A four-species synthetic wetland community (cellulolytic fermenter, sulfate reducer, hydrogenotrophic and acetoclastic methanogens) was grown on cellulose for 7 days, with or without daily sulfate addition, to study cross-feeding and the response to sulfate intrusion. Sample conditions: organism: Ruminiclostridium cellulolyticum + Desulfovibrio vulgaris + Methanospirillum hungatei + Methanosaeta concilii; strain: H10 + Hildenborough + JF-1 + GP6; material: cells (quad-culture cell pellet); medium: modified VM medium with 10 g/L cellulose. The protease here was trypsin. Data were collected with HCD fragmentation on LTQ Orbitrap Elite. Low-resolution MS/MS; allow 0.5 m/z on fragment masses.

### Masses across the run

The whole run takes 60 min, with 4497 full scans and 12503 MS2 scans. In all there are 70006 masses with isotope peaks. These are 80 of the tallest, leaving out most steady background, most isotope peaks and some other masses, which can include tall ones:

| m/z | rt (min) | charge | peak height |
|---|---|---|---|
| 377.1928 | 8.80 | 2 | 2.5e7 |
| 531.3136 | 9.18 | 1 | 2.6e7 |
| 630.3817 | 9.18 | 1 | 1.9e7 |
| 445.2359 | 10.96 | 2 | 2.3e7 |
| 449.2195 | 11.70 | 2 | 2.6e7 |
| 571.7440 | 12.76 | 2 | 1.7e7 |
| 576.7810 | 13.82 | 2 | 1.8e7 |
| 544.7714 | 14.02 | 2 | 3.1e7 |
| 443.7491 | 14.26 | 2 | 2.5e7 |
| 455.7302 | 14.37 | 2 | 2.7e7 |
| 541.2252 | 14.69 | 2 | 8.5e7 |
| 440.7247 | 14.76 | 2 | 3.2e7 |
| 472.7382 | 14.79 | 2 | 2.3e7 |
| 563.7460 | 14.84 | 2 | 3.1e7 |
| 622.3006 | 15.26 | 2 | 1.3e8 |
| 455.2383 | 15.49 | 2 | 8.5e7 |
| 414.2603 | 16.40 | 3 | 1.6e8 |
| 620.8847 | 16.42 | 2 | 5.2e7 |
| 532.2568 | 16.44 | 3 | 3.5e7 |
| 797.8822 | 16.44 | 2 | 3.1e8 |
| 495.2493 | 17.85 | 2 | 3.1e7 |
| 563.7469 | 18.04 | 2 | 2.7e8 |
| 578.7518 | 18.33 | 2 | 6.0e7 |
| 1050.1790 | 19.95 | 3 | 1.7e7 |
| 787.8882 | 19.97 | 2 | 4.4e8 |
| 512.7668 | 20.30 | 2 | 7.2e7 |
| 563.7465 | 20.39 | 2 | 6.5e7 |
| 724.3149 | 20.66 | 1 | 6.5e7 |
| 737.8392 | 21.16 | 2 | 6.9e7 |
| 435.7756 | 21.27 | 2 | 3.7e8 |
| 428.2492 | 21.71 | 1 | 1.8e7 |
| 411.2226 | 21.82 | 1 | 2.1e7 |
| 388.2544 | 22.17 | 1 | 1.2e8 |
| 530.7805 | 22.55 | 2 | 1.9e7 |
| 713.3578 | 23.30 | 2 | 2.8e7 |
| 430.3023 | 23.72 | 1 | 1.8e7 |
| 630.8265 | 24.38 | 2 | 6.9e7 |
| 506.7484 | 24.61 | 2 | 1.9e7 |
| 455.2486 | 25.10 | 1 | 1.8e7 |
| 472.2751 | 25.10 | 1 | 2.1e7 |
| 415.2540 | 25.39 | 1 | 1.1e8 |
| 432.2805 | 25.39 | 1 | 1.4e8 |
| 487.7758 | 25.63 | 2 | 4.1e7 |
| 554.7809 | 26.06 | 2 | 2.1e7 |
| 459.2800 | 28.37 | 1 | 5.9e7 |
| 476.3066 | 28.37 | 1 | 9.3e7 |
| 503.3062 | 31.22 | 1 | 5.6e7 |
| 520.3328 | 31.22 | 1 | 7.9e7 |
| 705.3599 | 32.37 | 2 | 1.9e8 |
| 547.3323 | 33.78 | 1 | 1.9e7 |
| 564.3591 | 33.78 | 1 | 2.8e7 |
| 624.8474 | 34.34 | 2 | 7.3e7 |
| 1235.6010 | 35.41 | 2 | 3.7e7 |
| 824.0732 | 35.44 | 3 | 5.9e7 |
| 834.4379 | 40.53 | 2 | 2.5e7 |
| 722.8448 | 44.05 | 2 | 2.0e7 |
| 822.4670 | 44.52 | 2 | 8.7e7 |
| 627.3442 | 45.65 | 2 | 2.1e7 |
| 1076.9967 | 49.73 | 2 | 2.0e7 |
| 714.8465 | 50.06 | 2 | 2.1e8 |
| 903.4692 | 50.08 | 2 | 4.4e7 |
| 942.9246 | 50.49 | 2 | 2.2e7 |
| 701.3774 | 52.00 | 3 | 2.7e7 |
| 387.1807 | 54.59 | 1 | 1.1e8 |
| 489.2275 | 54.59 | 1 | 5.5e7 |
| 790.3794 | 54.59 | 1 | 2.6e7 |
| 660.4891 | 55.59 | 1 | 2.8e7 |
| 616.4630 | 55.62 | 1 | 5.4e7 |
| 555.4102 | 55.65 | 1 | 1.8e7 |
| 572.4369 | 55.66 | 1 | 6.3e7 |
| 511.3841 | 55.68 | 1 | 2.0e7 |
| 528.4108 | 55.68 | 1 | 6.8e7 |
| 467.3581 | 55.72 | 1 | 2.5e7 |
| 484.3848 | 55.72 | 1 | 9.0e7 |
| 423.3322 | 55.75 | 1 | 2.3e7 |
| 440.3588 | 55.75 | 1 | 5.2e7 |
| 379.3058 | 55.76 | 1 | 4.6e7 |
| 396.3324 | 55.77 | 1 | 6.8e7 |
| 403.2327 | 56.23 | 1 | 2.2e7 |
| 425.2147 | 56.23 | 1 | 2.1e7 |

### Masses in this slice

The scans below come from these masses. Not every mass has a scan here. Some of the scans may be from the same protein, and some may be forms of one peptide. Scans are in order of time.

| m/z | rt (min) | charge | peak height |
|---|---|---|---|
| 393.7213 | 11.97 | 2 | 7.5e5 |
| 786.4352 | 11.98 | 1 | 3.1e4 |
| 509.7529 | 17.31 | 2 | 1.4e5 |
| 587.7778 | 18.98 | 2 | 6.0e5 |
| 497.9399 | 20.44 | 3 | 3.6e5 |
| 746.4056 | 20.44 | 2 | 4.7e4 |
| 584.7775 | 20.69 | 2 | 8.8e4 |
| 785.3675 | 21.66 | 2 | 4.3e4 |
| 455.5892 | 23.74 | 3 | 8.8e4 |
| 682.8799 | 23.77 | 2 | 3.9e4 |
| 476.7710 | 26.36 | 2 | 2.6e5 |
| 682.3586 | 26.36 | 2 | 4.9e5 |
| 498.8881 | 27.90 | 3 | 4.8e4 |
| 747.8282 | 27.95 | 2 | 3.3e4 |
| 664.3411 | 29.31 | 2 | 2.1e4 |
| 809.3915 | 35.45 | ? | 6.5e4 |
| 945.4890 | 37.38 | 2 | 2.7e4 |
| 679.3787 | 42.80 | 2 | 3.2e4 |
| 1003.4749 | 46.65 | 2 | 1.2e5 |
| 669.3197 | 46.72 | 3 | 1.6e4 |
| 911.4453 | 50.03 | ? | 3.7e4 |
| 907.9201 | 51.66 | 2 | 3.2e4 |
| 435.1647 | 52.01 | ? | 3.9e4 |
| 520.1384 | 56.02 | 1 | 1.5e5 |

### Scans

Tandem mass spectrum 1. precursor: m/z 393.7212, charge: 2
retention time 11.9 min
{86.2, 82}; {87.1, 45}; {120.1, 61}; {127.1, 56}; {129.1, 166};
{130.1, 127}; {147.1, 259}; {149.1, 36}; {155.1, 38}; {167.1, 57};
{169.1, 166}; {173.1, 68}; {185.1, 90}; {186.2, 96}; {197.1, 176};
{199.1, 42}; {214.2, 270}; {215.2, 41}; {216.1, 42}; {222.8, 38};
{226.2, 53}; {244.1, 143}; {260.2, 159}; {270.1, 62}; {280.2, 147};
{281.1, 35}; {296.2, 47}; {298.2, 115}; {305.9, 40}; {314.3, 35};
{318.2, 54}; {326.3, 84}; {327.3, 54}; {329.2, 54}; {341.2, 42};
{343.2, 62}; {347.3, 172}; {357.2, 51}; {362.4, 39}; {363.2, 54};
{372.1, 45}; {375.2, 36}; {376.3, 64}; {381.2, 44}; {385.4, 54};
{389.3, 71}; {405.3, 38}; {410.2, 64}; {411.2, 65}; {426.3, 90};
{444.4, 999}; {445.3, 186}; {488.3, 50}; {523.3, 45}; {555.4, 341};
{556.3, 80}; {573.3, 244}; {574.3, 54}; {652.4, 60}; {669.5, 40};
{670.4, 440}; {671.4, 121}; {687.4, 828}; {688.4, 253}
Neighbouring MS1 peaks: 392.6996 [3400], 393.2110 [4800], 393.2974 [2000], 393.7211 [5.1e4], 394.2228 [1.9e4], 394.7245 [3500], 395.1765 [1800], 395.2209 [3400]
Assigned peaks: {"L/I immonium": 86.2, "y1-H2O": 129.1, "y1": 147.1, "a2": 186.2, "b2-NH3": 197.1, "b2": 214.2, "y2-H2O": 226.2, "y2": 244.1, "b3-NH3": 326.3, "b3": 343.2, "y4-H2O": 426.3, "y4": 444.4, "y4 iso1": 445.3, "y5-H2O": 555.4, "y5": 573.3, "y5 iso1": 574.3, "y6-NH3": 670.4, "y6-NH3 iso1": 671.4, "y6": 687.4, "y6 iso1": 688.4}
Proposed peptide: VNELSPK
Match probability: 95%
Competing matches: none
From: TerB-C domain-containing protein (Ccel_0962, B8I964)

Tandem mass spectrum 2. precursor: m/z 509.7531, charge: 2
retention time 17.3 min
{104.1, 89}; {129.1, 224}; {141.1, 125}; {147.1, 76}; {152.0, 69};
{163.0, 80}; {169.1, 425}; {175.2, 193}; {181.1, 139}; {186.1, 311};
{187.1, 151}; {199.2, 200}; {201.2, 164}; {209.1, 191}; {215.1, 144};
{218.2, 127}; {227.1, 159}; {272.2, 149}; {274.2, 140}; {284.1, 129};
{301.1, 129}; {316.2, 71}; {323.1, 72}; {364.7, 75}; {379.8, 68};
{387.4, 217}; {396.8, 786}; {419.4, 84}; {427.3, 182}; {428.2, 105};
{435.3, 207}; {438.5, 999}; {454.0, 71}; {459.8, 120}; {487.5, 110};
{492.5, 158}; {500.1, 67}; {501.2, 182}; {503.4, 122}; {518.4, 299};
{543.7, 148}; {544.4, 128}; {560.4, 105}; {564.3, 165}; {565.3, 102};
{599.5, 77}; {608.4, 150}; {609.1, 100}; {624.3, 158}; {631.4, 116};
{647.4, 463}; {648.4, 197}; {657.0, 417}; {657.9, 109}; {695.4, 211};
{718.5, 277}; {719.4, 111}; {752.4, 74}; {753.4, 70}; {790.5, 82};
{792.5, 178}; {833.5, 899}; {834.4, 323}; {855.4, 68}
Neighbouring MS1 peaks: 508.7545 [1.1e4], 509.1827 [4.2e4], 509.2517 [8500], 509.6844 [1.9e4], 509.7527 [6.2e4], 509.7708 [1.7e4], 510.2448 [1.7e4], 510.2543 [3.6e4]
Assigned peaks: {"M immonium": 104.1, "b2-NH3": 169.1, "y1": 175.2, "b2": 186.1, "y2": 274.2, "b3-NH3": 284.1, "b3": 301.1, "y3": 387.4, "y4": 518.4, "y5": 647.4, "y5 iso1": 648.4, "y6": 718.5, "y6 iso1": 719.4, "y7": 833.5, "y7 iso1": 834.4}
Proposed peptide: GQDAEMIVR
Match probability: 99%
Competing matches: none
From: Methyltransferase type 11 (Ccel_1044, B8I9E6)

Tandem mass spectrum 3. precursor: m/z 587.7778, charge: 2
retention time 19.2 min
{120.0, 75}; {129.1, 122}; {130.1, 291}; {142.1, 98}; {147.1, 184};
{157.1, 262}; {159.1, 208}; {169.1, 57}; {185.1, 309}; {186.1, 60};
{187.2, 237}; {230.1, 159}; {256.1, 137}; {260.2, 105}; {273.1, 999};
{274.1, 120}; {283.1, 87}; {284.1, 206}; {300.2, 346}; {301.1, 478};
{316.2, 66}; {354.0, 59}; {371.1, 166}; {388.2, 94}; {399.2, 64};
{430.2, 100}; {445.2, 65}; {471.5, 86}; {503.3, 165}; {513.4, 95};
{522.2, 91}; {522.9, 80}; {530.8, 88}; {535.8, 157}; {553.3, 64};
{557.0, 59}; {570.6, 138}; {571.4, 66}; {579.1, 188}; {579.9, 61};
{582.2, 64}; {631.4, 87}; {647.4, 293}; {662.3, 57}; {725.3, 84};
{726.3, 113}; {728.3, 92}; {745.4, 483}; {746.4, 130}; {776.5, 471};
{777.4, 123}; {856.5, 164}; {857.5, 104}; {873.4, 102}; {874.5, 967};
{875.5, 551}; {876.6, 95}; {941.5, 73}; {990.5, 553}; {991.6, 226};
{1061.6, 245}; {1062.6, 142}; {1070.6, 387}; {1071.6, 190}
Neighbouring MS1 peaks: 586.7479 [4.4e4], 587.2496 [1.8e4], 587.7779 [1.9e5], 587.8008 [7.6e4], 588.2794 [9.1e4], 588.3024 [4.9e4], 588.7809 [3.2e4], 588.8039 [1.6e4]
Assigned peaks: {"y1-H2O": 129.1, "y1-NH3": 130.1, "y1": 147.1, "W immonium": 159.1, "y2": 260.2, "a2": 273.1, "b2-H2O": 283.1, "b2-NH3": 284.1, "b2": 301.1, "y5++": 316.2, "y3": 388.2, "b3": 430.2, "y4": 503.3, "y8++": 530.8, "precursor-H2O++": 579.1, "y5": 631.4, "y6": 745.4, "y6 iso1": 746.4, "y7-H2O": 856.5, "y7": 874.5, "y7 iso1": 875.5}
Proposed peptide: NWENQDQLK
Match probability: 99%
Competing matches: none
From: Extracellular solute-binding protein family 1 (Ccel_2112, B8I424)

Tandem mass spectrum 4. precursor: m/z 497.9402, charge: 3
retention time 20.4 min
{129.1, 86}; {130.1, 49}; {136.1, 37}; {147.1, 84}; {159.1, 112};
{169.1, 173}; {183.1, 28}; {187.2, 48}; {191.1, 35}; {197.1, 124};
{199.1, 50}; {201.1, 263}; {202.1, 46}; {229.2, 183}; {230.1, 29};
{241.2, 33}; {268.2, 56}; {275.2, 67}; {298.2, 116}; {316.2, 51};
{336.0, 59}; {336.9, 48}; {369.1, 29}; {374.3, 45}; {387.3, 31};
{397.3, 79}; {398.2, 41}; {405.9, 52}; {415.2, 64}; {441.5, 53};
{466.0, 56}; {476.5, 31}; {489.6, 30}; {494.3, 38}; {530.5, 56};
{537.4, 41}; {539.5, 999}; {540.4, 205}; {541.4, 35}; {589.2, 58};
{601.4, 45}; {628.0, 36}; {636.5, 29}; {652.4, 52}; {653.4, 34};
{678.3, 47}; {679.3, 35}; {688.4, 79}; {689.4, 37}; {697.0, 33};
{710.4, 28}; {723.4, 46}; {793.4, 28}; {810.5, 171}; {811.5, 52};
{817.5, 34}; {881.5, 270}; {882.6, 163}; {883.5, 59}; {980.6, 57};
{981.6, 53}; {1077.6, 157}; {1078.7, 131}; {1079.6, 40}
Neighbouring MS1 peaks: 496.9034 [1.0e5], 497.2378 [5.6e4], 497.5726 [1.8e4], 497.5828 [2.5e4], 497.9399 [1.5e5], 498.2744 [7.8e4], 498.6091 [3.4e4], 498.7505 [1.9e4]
Assigned peaks: {"y1-H2O": 129.1, "Y immonium": 136.1, "y1": 147.1, "a2": 201.1, "b2": 229.2, "y2": 275.2, "b3-H2O": 298.2, "b3": 316.2, "y3": 374.3, "y7++": 405.9, "b4": 415.2, "y8++": 441.5, "b5-H2O": 494.3, "y4": 537.4, "y10++": 539.5, "y5": 652.4, "y13++": 697.0, "y6": 723.4, "y7": 810.5, "y7 iso1": 811.5, "y8": 881.5, "y8 iso1": 882.6, "y9": 980.6, "y10": 1077.6, "y10 iso1": 1078.7}
Proposed peptide: VESVPVASADYVKK
Match probability: 99%
Competing matches: none
From: Extracellular solute-binding protein family 1 (Ccel_2112, B8I424)

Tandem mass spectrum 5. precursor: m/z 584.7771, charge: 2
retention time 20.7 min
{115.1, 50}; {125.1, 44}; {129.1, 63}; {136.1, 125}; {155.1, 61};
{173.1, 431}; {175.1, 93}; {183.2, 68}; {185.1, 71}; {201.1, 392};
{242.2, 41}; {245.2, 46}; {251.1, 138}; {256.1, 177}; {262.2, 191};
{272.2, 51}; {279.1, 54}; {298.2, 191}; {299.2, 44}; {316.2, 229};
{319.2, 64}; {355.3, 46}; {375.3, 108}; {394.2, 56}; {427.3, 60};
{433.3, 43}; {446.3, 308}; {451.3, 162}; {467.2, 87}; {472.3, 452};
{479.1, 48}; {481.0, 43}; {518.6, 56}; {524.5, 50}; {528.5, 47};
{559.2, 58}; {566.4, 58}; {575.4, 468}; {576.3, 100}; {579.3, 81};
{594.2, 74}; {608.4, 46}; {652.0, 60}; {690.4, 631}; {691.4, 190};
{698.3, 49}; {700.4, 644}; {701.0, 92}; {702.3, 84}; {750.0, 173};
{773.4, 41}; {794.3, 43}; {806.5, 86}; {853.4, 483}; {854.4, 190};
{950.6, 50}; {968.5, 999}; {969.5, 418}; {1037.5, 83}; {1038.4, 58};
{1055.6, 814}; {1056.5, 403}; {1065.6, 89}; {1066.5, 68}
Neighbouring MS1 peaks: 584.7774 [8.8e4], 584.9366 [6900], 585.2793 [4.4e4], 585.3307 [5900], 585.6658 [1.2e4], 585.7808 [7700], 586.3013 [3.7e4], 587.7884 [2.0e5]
Assigned peaks: {"Y immonium": 136.1, "a2": 173.1, "y1": 175.1, "b2-H2O": 183.2, "b2": 201.1, "y2-NH3": 245.2, "y2": 262.2, "b3-H2O": 298.2, "b3": 316.2, "y3": 375.3, "y7++": 427.3, "y4": 446.3, "a4": 451.3, "b4": 479.1, "y9++": 528.5, "y5": 575.4, "y5 iso1": 576.3, "b5": 594.2, "y6": 690.4, "y6 iso1": 691.4, "b7": 794.3, "y7": 853.4, "y7 iso1": 854.4, "y8-H2O": 950.6, "y8": 968.5, "y8 iso1": 969.5, "y9-H2O": 1037.5, "y9": 1055.6, "y9 iso1": 1056.5}
Proposed peptide: LSDYDEAISR
Match probability: 99%
Competing matches: none
From: tRNA-dihydrouridine synthase (Ccel_1054, B8I9F4)

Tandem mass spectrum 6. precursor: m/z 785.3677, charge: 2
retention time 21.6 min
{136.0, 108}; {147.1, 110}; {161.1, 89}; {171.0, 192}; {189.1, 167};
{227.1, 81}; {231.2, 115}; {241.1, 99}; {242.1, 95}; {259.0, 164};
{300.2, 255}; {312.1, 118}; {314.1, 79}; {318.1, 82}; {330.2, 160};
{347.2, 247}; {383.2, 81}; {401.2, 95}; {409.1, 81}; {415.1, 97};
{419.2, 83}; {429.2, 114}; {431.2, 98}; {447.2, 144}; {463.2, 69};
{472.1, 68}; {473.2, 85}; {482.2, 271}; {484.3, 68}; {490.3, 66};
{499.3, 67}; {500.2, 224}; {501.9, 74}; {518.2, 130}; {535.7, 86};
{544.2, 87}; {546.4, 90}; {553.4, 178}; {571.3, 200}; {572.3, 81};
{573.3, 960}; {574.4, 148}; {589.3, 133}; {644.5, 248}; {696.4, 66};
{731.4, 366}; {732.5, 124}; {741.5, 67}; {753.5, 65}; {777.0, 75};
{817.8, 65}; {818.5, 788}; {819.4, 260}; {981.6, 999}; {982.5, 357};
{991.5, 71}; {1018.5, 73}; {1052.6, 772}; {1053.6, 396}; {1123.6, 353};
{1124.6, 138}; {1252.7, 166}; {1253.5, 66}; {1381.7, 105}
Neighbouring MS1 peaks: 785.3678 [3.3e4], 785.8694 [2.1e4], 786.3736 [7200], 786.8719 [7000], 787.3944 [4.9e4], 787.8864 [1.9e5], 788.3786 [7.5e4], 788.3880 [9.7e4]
Assigned peaks: {"Y immonium": 136.0, "y1": 147.1, "a2": 161.1, "b2-H2O": 171.0, "b2": 189.1, "b3-H2O": 300.2, "b3": 318.1, "y3-NH3": 330.2, "y3": 347.2, "a4": 419.2, "b4-H2O": 429.2, "b4": 447.2, "a5": 490.3, "b5-H2O": 500.2, "b5": 518.2, "y11-H2O++": 553.4, "b6-H2O": 571.3, "b6-H2O iso1": 572.3, "y5": 573.3, "y5 iso1": 574.4, "b6": 589.3, "y6": 644.5, "y7": 731.4, "y7 iso1": 732.5, "y8": 818.5, "y8 iso1": 819.4, "y9": 981.6, "y9 iso1": 982.5, "y10": 1052.6, "y10 iso1": 1053.6, "y11": 1123.6, "y11 iso1": 1124.6, "y12": 1252.7, "y13": 1381.7}
Proposed peptide: STEEAAYSSAPESLK
Match probability: 99%
Competing matches: none
From: Uncharacterized protein (MCON_0021, F4BTA8, Methanothrix soehngenii)

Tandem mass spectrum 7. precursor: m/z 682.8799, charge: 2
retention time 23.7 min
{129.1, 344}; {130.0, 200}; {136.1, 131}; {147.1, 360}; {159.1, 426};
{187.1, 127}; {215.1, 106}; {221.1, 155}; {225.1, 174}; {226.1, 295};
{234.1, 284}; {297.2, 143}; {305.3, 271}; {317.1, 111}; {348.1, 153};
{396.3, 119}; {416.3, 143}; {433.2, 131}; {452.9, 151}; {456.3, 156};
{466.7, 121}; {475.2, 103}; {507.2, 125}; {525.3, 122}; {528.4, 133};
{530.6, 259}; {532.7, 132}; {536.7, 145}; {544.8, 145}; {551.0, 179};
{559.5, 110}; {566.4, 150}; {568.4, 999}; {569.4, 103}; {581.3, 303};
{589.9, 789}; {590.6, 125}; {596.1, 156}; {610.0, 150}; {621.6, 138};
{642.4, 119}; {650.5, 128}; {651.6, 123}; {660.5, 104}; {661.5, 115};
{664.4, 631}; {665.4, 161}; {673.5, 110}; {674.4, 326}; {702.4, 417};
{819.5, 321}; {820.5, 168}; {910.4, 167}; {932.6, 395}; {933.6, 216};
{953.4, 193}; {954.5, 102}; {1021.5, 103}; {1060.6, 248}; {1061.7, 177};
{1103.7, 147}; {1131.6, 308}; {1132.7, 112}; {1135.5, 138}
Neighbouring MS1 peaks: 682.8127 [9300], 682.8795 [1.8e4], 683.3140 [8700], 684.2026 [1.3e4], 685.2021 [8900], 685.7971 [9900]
Assigned peaks: {"y1-H2O": 129.1, "Y immonium": 136.1, "y1": 147.1, "y2": 234.1, "y3": 305.3, "y4-NH3": 416.3, "y4": 433.2, "y5-H2O": 528.4, "b5": 569.4, "b11++": 610.0, "b7": 819.5, "b7 iso1": 820.5, "b8": 932.6, "b8 iso1": 933.6, "b9": 1060.6, "b9 iso1": 1061.7, "b10": 1131.6, "b10 iso1": 1132.7}
Proposed peptide: VLRAESYLQASK
Match probability: 99%
Competing matches: none
From: Putative hemin transport system permease protein HrtB (Ccel_0857, B8I8J6)

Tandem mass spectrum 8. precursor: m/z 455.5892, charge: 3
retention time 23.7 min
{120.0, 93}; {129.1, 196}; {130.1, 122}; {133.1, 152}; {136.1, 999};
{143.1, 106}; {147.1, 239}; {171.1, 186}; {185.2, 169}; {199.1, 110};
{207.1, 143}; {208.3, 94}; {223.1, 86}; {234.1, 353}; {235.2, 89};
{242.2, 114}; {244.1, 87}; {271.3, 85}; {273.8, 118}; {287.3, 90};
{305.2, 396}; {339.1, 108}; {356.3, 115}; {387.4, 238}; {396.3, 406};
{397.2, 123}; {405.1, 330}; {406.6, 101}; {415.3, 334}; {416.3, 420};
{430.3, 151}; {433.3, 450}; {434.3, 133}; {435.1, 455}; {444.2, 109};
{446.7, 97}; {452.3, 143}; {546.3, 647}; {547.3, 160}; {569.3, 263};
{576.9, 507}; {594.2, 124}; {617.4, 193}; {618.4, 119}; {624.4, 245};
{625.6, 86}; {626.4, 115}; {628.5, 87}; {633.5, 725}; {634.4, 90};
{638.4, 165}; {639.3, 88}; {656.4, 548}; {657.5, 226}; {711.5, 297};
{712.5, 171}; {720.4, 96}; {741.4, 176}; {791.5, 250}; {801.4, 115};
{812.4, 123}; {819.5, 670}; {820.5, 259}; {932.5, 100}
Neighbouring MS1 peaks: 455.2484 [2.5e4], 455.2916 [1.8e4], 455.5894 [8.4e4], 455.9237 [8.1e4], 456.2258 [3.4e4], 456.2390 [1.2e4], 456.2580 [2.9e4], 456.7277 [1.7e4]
The same neutral mass as scan 7, in a different charge state and at about the same time. The peaks in common include scan 7's b5, b7, b8, y1, y2, y3 and y4.
Assigned peaks: {"Y immonium": 136.1, "y1": 147.1, "a2 or b3++": 185.2, "y2": 234.1, "y5++": 273.8, "y3": 305.2, "y4-H2O": 415.3, "y4": 433.3, "y4 iso1": 434.3, "y5": 546.3, "y5 iso1": 547.3, "b5": 569.3, "y10++": 576.9, "y11++": 633.5, "b6-H2O": 638.4, "b6-H2O iso1": 639.3, "b6": 656.4, "b6 iso1": 657.5, "b7-H2O": 801.4, "b7": 819.5, "b7 iso1": 820.5, "b8": 932.5}
Proposed peptide: VLRAESYLQASK
Match probability: 99%
Competing matches: none
From: Putative hemin transport system permease protein HrtB (Ccel_0857, B8I8J6)

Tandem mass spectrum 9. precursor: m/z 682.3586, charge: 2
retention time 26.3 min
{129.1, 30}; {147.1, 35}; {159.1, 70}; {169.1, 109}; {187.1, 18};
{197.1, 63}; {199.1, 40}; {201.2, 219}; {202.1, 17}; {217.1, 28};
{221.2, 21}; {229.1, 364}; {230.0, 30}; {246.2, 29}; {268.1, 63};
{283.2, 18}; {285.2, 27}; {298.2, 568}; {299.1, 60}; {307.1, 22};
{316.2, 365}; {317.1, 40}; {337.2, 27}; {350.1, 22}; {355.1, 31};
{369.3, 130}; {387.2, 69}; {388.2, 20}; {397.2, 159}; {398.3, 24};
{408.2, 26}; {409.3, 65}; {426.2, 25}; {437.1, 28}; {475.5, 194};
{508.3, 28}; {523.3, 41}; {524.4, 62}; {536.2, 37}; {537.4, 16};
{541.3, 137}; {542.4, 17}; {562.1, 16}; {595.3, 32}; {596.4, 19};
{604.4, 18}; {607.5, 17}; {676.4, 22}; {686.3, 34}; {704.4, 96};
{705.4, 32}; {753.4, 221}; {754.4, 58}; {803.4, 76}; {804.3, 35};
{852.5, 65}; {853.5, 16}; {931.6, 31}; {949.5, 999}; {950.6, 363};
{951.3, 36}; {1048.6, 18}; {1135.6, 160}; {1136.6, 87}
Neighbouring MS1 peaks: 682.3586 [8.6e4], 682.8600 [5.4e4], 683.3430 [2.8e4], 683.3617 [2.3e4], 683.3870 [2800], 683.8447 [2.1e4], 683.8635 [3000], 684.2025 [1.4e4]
Relative to scan 4, this peptide measures about 128.10 Da lighter. Shared peaks include scan 4's b2, b3 and y1. Moved by the same mass: that scan's y3 to 246.2 (y2 here), y4 to 409.3 (y3 here), y5 to 524.4 (y4 here), y6 to 595.3 (y5 here), y8 to 753.4 (y7 here).
Assigned peaks: {"y1-H2O": 129.1, "y1": 147.1, "a2": 201.2, "b2": 229.1, "y2": 246.2, "b3-H2O": 298.2, "b3": 316.2, "a4": 387.2, "b4-H2O": 397.2, "b4-H2O iso1": 398.3, "y3": 409.3, "y9++": 475.5, "y4": 524.4, "y5": 595.3, "y7": 753.4, "y7 iso1": 754.4, "y8": 852.5, "y8 iso1": 853.5, "y9-H2O": 931.6, "y9": 949.5, "y9 iso1": 950.6, "y11": 1135.6, "y11 iso1": 1136.6}
Proposed peptide: VESVPVASADYVK
Match probability: 99%
Competing matches: none
From: Extracellular solute-binding protein family 1 (Ccel_2112, B8I424)

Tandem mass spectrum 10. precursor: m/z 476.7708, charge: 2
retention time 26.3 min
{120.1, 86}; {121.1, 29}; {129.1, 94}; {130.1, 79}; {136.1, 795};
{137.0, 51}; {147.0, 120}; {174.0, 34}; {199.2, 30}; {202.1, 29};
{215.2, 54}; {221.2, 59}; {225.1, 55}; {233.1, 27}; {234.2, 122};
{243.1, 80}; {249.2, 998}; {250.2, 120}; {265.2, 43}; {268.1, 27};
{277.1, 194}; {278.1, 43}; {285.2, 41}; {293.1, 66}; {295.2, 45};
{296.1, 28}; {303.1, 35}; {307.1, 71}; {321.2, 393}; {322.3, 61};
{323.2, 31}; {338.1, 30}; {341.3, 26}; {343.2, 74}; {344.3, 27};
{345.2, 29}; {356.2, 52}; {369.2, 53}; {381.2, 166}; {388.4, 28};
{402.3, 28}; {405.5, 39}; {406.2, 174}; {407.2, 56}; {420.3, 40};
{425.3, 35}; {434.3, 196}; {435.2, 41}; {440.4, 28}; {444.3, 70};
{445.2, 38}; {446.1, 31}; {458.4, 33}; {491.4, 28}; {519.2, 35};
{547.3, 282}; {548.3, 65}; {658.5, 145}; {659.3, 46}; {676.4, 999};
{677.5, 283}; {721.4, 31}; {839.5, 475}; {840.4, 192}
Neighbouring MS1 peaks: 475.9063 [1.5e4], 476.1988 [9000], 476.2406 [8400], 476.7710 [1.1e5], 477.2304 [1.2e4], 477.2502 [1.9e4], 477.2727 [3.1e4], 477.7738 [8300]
Assigned peaks: {"y1-H2O": 129.1, "Y immonium": 136.1, "y1": 147.0, "y2": 234.2, "a2": 249.2, "b2": 277.1, "y3": 321.2, "b3": 406.2, "b3 iso1": 407.2, "y4": 434.3, "y4 iso1": 435.2, "b4": 519.2, "y5": 547.3, "y5 iso1": 548.3, "y6-H2O": 658.5, "y6": 676.4, "y6 iso1": 677.5, "y7": 839.5, "y7 iso1": 840.4}
Proposed peptide: LYELISSK
Match probability: 99%
Competing matches: none
From: Putative serine protein kinase, PrkA (Ccel_0489, B8I6H9)

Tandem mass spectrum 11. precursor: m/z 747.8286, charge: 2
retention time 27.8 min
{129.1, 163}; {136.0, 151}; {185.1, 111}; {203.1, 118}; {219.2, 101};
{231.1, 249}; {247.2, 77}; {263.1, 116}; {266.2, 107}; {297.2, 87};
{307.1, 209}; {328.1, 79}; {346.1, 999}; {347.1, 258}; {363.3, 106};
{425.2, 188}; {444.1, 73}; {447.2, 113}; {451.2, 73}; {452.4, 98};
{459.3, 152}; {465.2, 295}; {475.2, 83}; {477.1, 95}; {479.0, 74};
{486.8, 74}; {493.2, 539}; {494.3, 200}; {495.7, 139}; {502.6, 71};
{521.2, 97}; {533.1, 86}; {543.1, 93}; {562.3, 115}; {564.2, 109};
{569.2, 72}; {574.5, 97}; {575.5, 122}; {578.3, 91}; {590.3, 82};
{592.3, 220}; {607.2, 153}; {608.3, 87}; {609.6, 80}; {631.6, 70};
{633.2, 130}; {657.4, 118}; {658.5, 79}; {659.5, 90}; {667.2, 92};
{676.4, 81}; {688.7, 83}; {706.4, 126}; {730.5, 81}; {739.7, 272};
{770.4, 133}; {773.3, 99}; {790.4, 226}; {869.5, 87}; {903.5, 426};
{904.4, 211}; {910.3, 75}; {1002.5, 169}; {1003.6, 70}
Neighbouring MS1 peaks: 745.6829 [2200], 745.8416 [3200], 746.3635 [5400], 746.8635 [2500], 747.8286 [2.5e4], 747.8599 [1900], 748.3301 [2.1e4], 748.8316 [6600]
Assigned peaks: {"Y immonium": 136.0, "a2": 203.1, "b2": 231.1, "y2": 297.2, "b3-H2O": 328.1, "b3": 346.1, "y3": 425.2, "y7++": 452.4, "a4": 465.2, "b4-H2O": 475.2, "b4": 493.2, "b4 iso1": 494.3, "y4": 562.3, "a5": 564.2, "y9++": 575.5, "b5": 592.3, "y5": 676.4, "y6-NH3": 773.3, "y6": 790.4, "y7": 903.5, "y7 iso1": 904.4, "y8": 1002.5, "y8 iso1": 1003.6}
Proposed peptide: DDDFVLNNHKYD
Match probability: 99%
Competing matches: none
From: Amino acid transporter-like protein (Ccel_0699, B8I7S1)

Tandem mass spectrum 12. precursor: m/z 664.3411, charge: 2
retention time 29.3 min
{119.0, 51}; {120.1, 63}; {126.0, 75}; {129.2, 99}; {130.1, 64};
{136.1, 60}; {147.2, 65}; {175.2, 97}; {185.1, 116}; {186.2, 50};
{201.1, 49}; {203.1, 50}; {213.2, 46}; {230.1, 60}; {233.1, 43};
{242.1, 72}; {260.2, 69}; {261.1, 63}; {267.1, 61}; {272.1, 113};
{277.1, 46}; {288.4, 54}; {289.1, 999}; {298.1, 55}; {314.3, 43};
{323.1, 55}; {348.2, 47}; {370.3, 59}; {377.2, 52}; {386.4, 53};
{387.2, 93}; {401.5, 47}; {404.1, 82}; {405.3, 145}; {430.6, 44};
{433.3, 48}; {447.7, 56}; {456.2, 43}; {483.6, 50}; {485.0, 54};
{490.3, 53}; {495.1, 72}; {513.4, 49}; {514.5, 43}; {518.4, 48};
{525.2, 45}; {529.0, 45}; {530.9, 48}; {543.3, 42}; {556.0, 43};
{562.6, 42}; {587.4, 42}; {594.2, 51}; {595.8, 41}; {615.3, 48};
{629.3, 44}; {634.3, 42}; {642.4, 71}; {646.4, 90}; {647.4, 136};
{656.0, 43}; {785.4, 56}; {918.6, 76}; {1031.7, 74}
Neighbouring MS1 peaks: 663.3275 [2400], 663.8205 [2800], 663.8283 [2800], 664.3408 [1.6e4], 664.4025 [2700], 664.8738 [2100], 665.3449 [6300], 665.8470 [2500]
Assigned peaks: no assignments
Proposed peptide: no reliable match

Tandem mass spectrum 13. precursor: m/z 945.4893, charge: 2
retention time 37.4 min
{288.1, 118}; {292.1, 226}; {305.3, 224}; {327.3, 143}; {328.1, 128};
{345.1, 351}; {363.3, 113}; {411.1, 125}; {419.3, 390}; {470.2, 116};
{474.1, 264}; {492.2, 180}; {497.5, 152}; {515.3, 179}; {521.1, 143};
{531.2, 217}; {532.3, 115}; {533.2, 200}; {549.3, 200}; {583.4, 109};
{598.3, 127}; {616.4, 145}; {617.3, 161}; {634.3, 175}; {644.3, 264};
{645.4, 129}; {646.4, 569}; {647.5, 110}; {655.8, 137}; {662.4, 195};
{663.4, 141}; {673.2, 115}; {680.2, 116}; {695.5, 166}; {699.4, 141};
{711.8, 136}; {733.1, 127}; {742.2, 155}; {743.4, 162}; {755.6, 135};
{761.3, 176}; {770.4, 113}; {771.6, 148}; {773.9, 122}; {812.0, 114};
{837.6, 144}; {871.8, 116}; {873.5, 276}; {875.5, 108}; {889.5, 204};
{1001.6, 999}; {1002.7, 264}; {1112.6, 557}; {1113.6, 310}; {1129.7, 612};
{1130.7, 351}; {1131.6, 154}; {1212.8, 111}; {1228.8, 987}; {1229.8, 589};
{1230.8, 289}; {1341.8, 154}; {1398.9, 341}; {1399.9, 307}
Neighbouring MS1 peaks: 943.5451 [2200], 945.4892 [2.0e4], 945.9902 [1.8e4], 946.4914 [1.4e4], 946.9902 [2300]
Assigned peaks: {"b3": 292.1, "y3": 305.3, "b4-H2O": 345.1, "b4": 363.3, "y4": 419.3, "b5": 492.2, "y5-NH3": 515.3, "b6-H2O": 531.2, "b6": 549.3, "a7": 634.3, "b7-H2O": 644.3, "b7-H2O iso1": 645.4, "y6": 646.4, "y6 iso1": 647.5, "b7": 662.4, "b8-H2O": 743.4, "y8": 873.5, "b9": 889.5, "y10": 1001.6, "y10 iso1": 1002.7, "y11-NH3": 1112.6, "y11-NH3 iso1": 1113.6, "y11": 1129.7, "y11 iso1": 1130.7, "y12": 1228.8, "y12 iso1": 1229.8, "y13": 1341.8, "y14": 1398.9, "y14 iso1": 1399.9}
Proposed peptide: FGSAEGIVQGANININSAK
Match probability: 99%
Competing matches: none
From: Flagellar hook-length control protein-like C-terminal domain-containing protein (Ccel_0718, B8I7U0)

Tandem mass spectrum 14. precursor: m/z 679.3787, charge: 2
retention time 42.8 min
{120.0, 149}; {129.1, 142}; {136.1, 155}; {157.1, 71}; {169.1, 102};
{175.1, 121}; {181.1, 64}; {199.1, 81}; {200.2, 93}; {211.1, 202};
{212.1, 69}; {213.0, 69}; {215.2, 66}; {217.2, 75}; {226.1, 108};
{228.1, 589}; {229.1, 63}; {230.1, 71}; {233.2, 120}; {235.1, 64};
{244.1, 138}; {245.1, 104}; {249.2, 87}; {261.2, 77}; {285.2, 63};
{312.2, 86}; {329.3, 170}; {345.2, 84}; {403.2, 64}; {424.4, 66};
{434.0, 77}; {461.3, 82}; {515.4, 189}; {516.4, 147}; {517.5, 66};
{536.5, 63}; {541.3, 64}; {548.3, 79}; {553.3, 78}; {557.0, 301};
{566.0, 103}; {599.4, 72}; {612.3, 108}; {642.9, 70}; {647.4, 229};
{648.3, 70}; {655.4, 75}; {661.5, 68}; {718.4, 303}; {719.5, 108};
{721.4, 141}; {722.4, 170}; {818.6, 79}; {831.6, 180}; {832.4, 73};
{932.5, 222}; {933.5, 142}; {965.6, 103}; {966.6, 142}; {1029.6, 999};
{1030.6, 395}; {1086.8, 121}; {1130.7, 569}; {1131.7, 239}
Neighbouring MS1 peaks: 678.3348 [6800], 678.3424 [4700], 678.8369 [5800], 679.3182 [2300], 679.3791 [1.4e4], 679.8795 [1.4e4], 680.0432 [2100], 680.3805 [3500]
Assigned peaks: {"y1-H2O": 157.1, "y1": 175.1, "a2": 200.2, "b2-NH3": 211.1, "b2": 228.1, "b3-NH3": 312.2, "b3": 329.3, "y3": 403.2, "y9++": 515.4, "y4": 516.4, "y4 iso1": 517.5, "y10-H2O++": 557.0, "y10++": 566.0, "y5": 647.4, "y5 iso1": 648.3, "y6": 718.4, "y6 iso1": 719.5, "y7": 831.6, "y7 iso1": 832.4, "y8": 932.5, "y8 iso1": 933.5, "y9": 1029.6, "y9 iso1": 1030.6, "y10": 1130.7, "y10 iso1": 1131.7}
Proposed peptide: VQTPTLAMIVER
Match probability: 99%
Competing matches: none
From: DNA topoisomerase 3 (topB, B8I8Q6)

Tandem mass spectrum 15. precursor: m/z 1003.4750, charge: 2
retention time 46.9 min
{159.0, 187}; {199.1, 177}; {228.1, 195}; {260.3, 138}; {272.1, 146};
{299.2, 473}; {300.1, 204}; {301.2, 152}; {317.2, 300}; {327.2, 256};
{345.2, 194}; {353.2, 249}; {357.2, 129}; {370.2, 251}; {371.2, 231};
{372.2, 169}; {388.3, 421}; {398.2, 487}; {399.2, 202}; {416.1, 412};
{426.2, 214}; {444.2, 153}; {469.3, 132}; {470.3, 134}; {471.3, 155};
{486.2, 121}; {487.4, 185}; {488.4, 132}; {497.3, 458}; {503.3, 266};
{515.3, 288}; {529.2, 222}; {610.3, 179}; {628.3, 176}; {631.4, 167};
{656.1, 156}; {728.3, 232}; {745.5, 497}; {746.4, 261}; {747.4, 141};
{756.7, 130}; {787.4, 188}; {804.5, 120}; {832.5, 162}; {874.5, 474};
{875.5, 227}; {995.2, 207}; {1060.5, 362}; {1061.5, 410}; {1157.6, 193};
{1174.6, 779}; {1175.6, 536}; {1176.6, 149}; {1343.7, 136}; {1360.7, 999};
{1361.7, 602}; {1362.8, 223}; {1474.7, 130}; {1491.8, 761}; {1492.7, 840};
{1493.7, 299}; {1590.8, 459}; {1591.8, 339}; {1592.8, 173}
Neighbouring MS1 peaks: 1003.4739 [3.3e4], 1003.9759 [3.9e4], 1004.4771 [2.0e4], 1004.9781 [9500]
Compared with scan 3, the neutral mass is about 831.39 Da heavier. Shared peaks include that scan's y2, y3, y4, y5, y6 and y7.
Assigned peaks: {"b3-NH3": 199.1, "y2": 260.3, "b4-H2O": 299.2, "b4": 317.2, "y3-H2O": 370.2, "y3": 388.3, "b5-H2O": 398.2, "b5": 416.1, "a6": 487.4, "b6-H2O": 497.3, "y4": 503.3, "b6": 515.3, "b7-H2O": 628.3, "y5": 631.4, "y6-NH3": 728.3, "y6": 745.5, "a8": 804.5, "b8": 832.5, "y7": 874.5, "y7 iso1": 875.5, "y8": 1060.5, "y9-NH3": 1157.6, "y9": 1174.6, "y9 iso1": 1175.6, "y10-NH3": 1343.7, "y10": 1360.7, "y10 iso1": 1361.7, "y11-NH3": 1474.7, "y11": 1491.8, "y11 iso1": 1492.7, "y12": 1590.8, "y12 iso1": 1591.8}
Proposed peptide: ASGTVVMWNWENQDQLK
Match probability: 99%
Competing matches: none
From: Extracellular solute-binding protein family 1 (Ccel_2112, B8I424)

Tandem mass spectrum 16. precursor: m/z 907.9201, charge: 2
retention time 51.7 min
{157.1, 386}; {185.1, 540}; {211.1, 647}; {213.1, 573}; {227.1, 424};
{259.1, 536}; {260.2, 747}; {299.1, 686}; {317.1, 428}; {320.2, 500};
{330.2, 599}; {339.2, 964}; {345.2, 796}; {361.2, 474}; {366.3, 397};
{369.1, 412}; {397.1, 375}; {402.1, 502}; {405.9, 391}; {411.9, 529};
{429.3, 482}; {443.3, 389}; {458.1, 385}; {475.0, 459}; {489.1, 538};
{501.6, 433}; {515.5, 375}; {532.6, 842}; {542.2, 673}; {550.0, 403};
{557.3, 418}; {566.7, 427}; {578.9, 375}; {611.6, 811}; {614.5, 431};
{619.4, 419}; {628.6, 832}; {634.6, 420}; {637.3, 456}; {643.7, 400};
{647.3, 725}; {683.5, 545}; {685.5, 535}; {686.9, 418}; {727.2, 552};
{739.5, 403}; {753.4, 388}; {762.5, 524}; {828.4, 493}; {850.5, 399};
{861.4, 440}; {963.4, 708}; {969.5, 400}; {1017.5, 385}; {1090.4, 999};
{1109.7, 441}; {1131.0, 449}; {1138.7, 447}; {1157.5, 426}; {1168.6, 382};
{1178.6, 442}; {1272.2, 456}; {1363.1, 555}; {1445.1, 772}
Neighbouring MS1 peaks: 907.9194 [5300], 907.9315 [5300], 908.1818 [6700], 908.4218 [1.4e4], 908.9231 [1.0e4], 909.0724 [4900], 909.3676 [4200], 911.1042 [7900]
Assigned peaks: no assignments
Proposed peptide: none found

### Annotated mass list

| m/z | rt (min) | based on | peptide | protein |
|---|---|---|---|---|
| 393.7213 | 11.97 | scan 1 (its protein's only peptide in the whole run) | VNELSPK | TerB-C domain-containing protein (B8I964) (rests on one peptide) |
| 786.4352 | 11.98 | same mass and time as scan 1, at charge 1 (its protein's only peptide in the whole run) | VNELSPK | TerB-C domain-containing protein (B8I964) (rests on one peptide) |
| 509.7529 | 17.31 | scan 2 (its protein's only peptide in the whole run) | GQDAEMIVR | Methyltransferase type 11 (B8I9E6) (rests on one peptide) |
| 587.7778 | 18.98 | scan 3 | NWENQDQLK | Extracellular solute-binding protein family 1 (B8I424) |
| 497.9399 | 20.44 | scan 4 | VESVPVASADYVKK | Extracellular solute-binding protein family 1 (B8I424) |
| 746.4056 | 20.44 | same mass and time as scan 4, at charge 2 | VESVPVASADYVKK | Extracellular solute-binding protein family 1 (B8I424) |
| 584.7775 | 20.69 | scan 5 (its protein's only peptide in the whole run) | LSDYDEAISR | tRNA-dihydrouridine synthase (B8I9F4) (rests on one peptide) |
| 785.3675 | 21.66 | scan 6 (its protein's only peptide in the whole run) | STEEAAYSSAPESLK | Uncharacterized protein (F4BTA8) (rests on one peptide) |
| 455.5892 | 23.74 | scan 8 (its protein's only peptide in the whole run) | VLRAESYLQASK | Putative hemin transport system permease protein HrtB (B8I8J6) (rests on one peptide) |
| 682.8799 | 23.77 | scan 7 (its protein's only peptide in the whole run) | VLRAESYLQASK | Putative hemin transport system permease protein HrtB (B8I8J6) (rests on one peptide) |
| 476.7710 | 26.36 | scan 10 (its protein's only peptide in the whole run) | LYELISSK | Putative serine protein kinase, PrkA (B8I6H9) (rests on one peptide) |
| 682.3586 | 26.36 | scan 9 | VESVPVASADYVK | Extracellular solute-binding protein family 1 (B8I424) |
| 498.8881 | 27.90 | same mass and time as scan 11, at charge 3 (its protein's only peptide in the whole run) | DDDFVLNNHKYD | Amino acid transporter-like protein (B8I7S1) (rests on one peptide) |
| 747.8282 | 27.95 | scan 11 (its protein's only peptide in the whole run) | DDDFVLNNHKYD | Amino acid transporter-like protein (B8I7S1) (rests on one peptide) |
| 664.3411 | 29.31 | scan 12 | no label | - |
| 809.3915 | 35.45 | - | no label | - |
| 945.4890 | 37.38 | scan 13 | FGSAEGIVQGANININSAK | Flagellar hook-length control protein-like C-terminal domain-containing protein (B8I7U0) |
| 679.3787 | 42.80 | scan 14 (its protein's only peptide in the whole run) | VQTPTLAMIVER | topB (rests on one peptide) |
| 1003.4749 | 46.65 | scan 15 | ASGTVVMWNWENQDQLK | Extracellular solute-binding protein family 1 (B8I424) |
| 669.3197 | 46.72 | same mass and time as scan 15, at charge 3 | ASGTVVMWNWENQDQLK | Extracellular solute-binding protein family 1 (B8I424) |
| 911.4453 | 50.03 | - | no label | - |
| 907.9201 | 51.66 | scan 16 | no label | - |
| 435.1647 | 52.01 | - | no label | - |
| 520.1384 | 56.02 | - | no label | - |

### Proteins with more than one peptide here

- Scans 3, 4, 9 and 15: 4 peptides of Extracellular solute-binding protein family 1 (Ccel_2112, B8I424). These scans cover residues 59-75 and 90-103 of its 449 residues.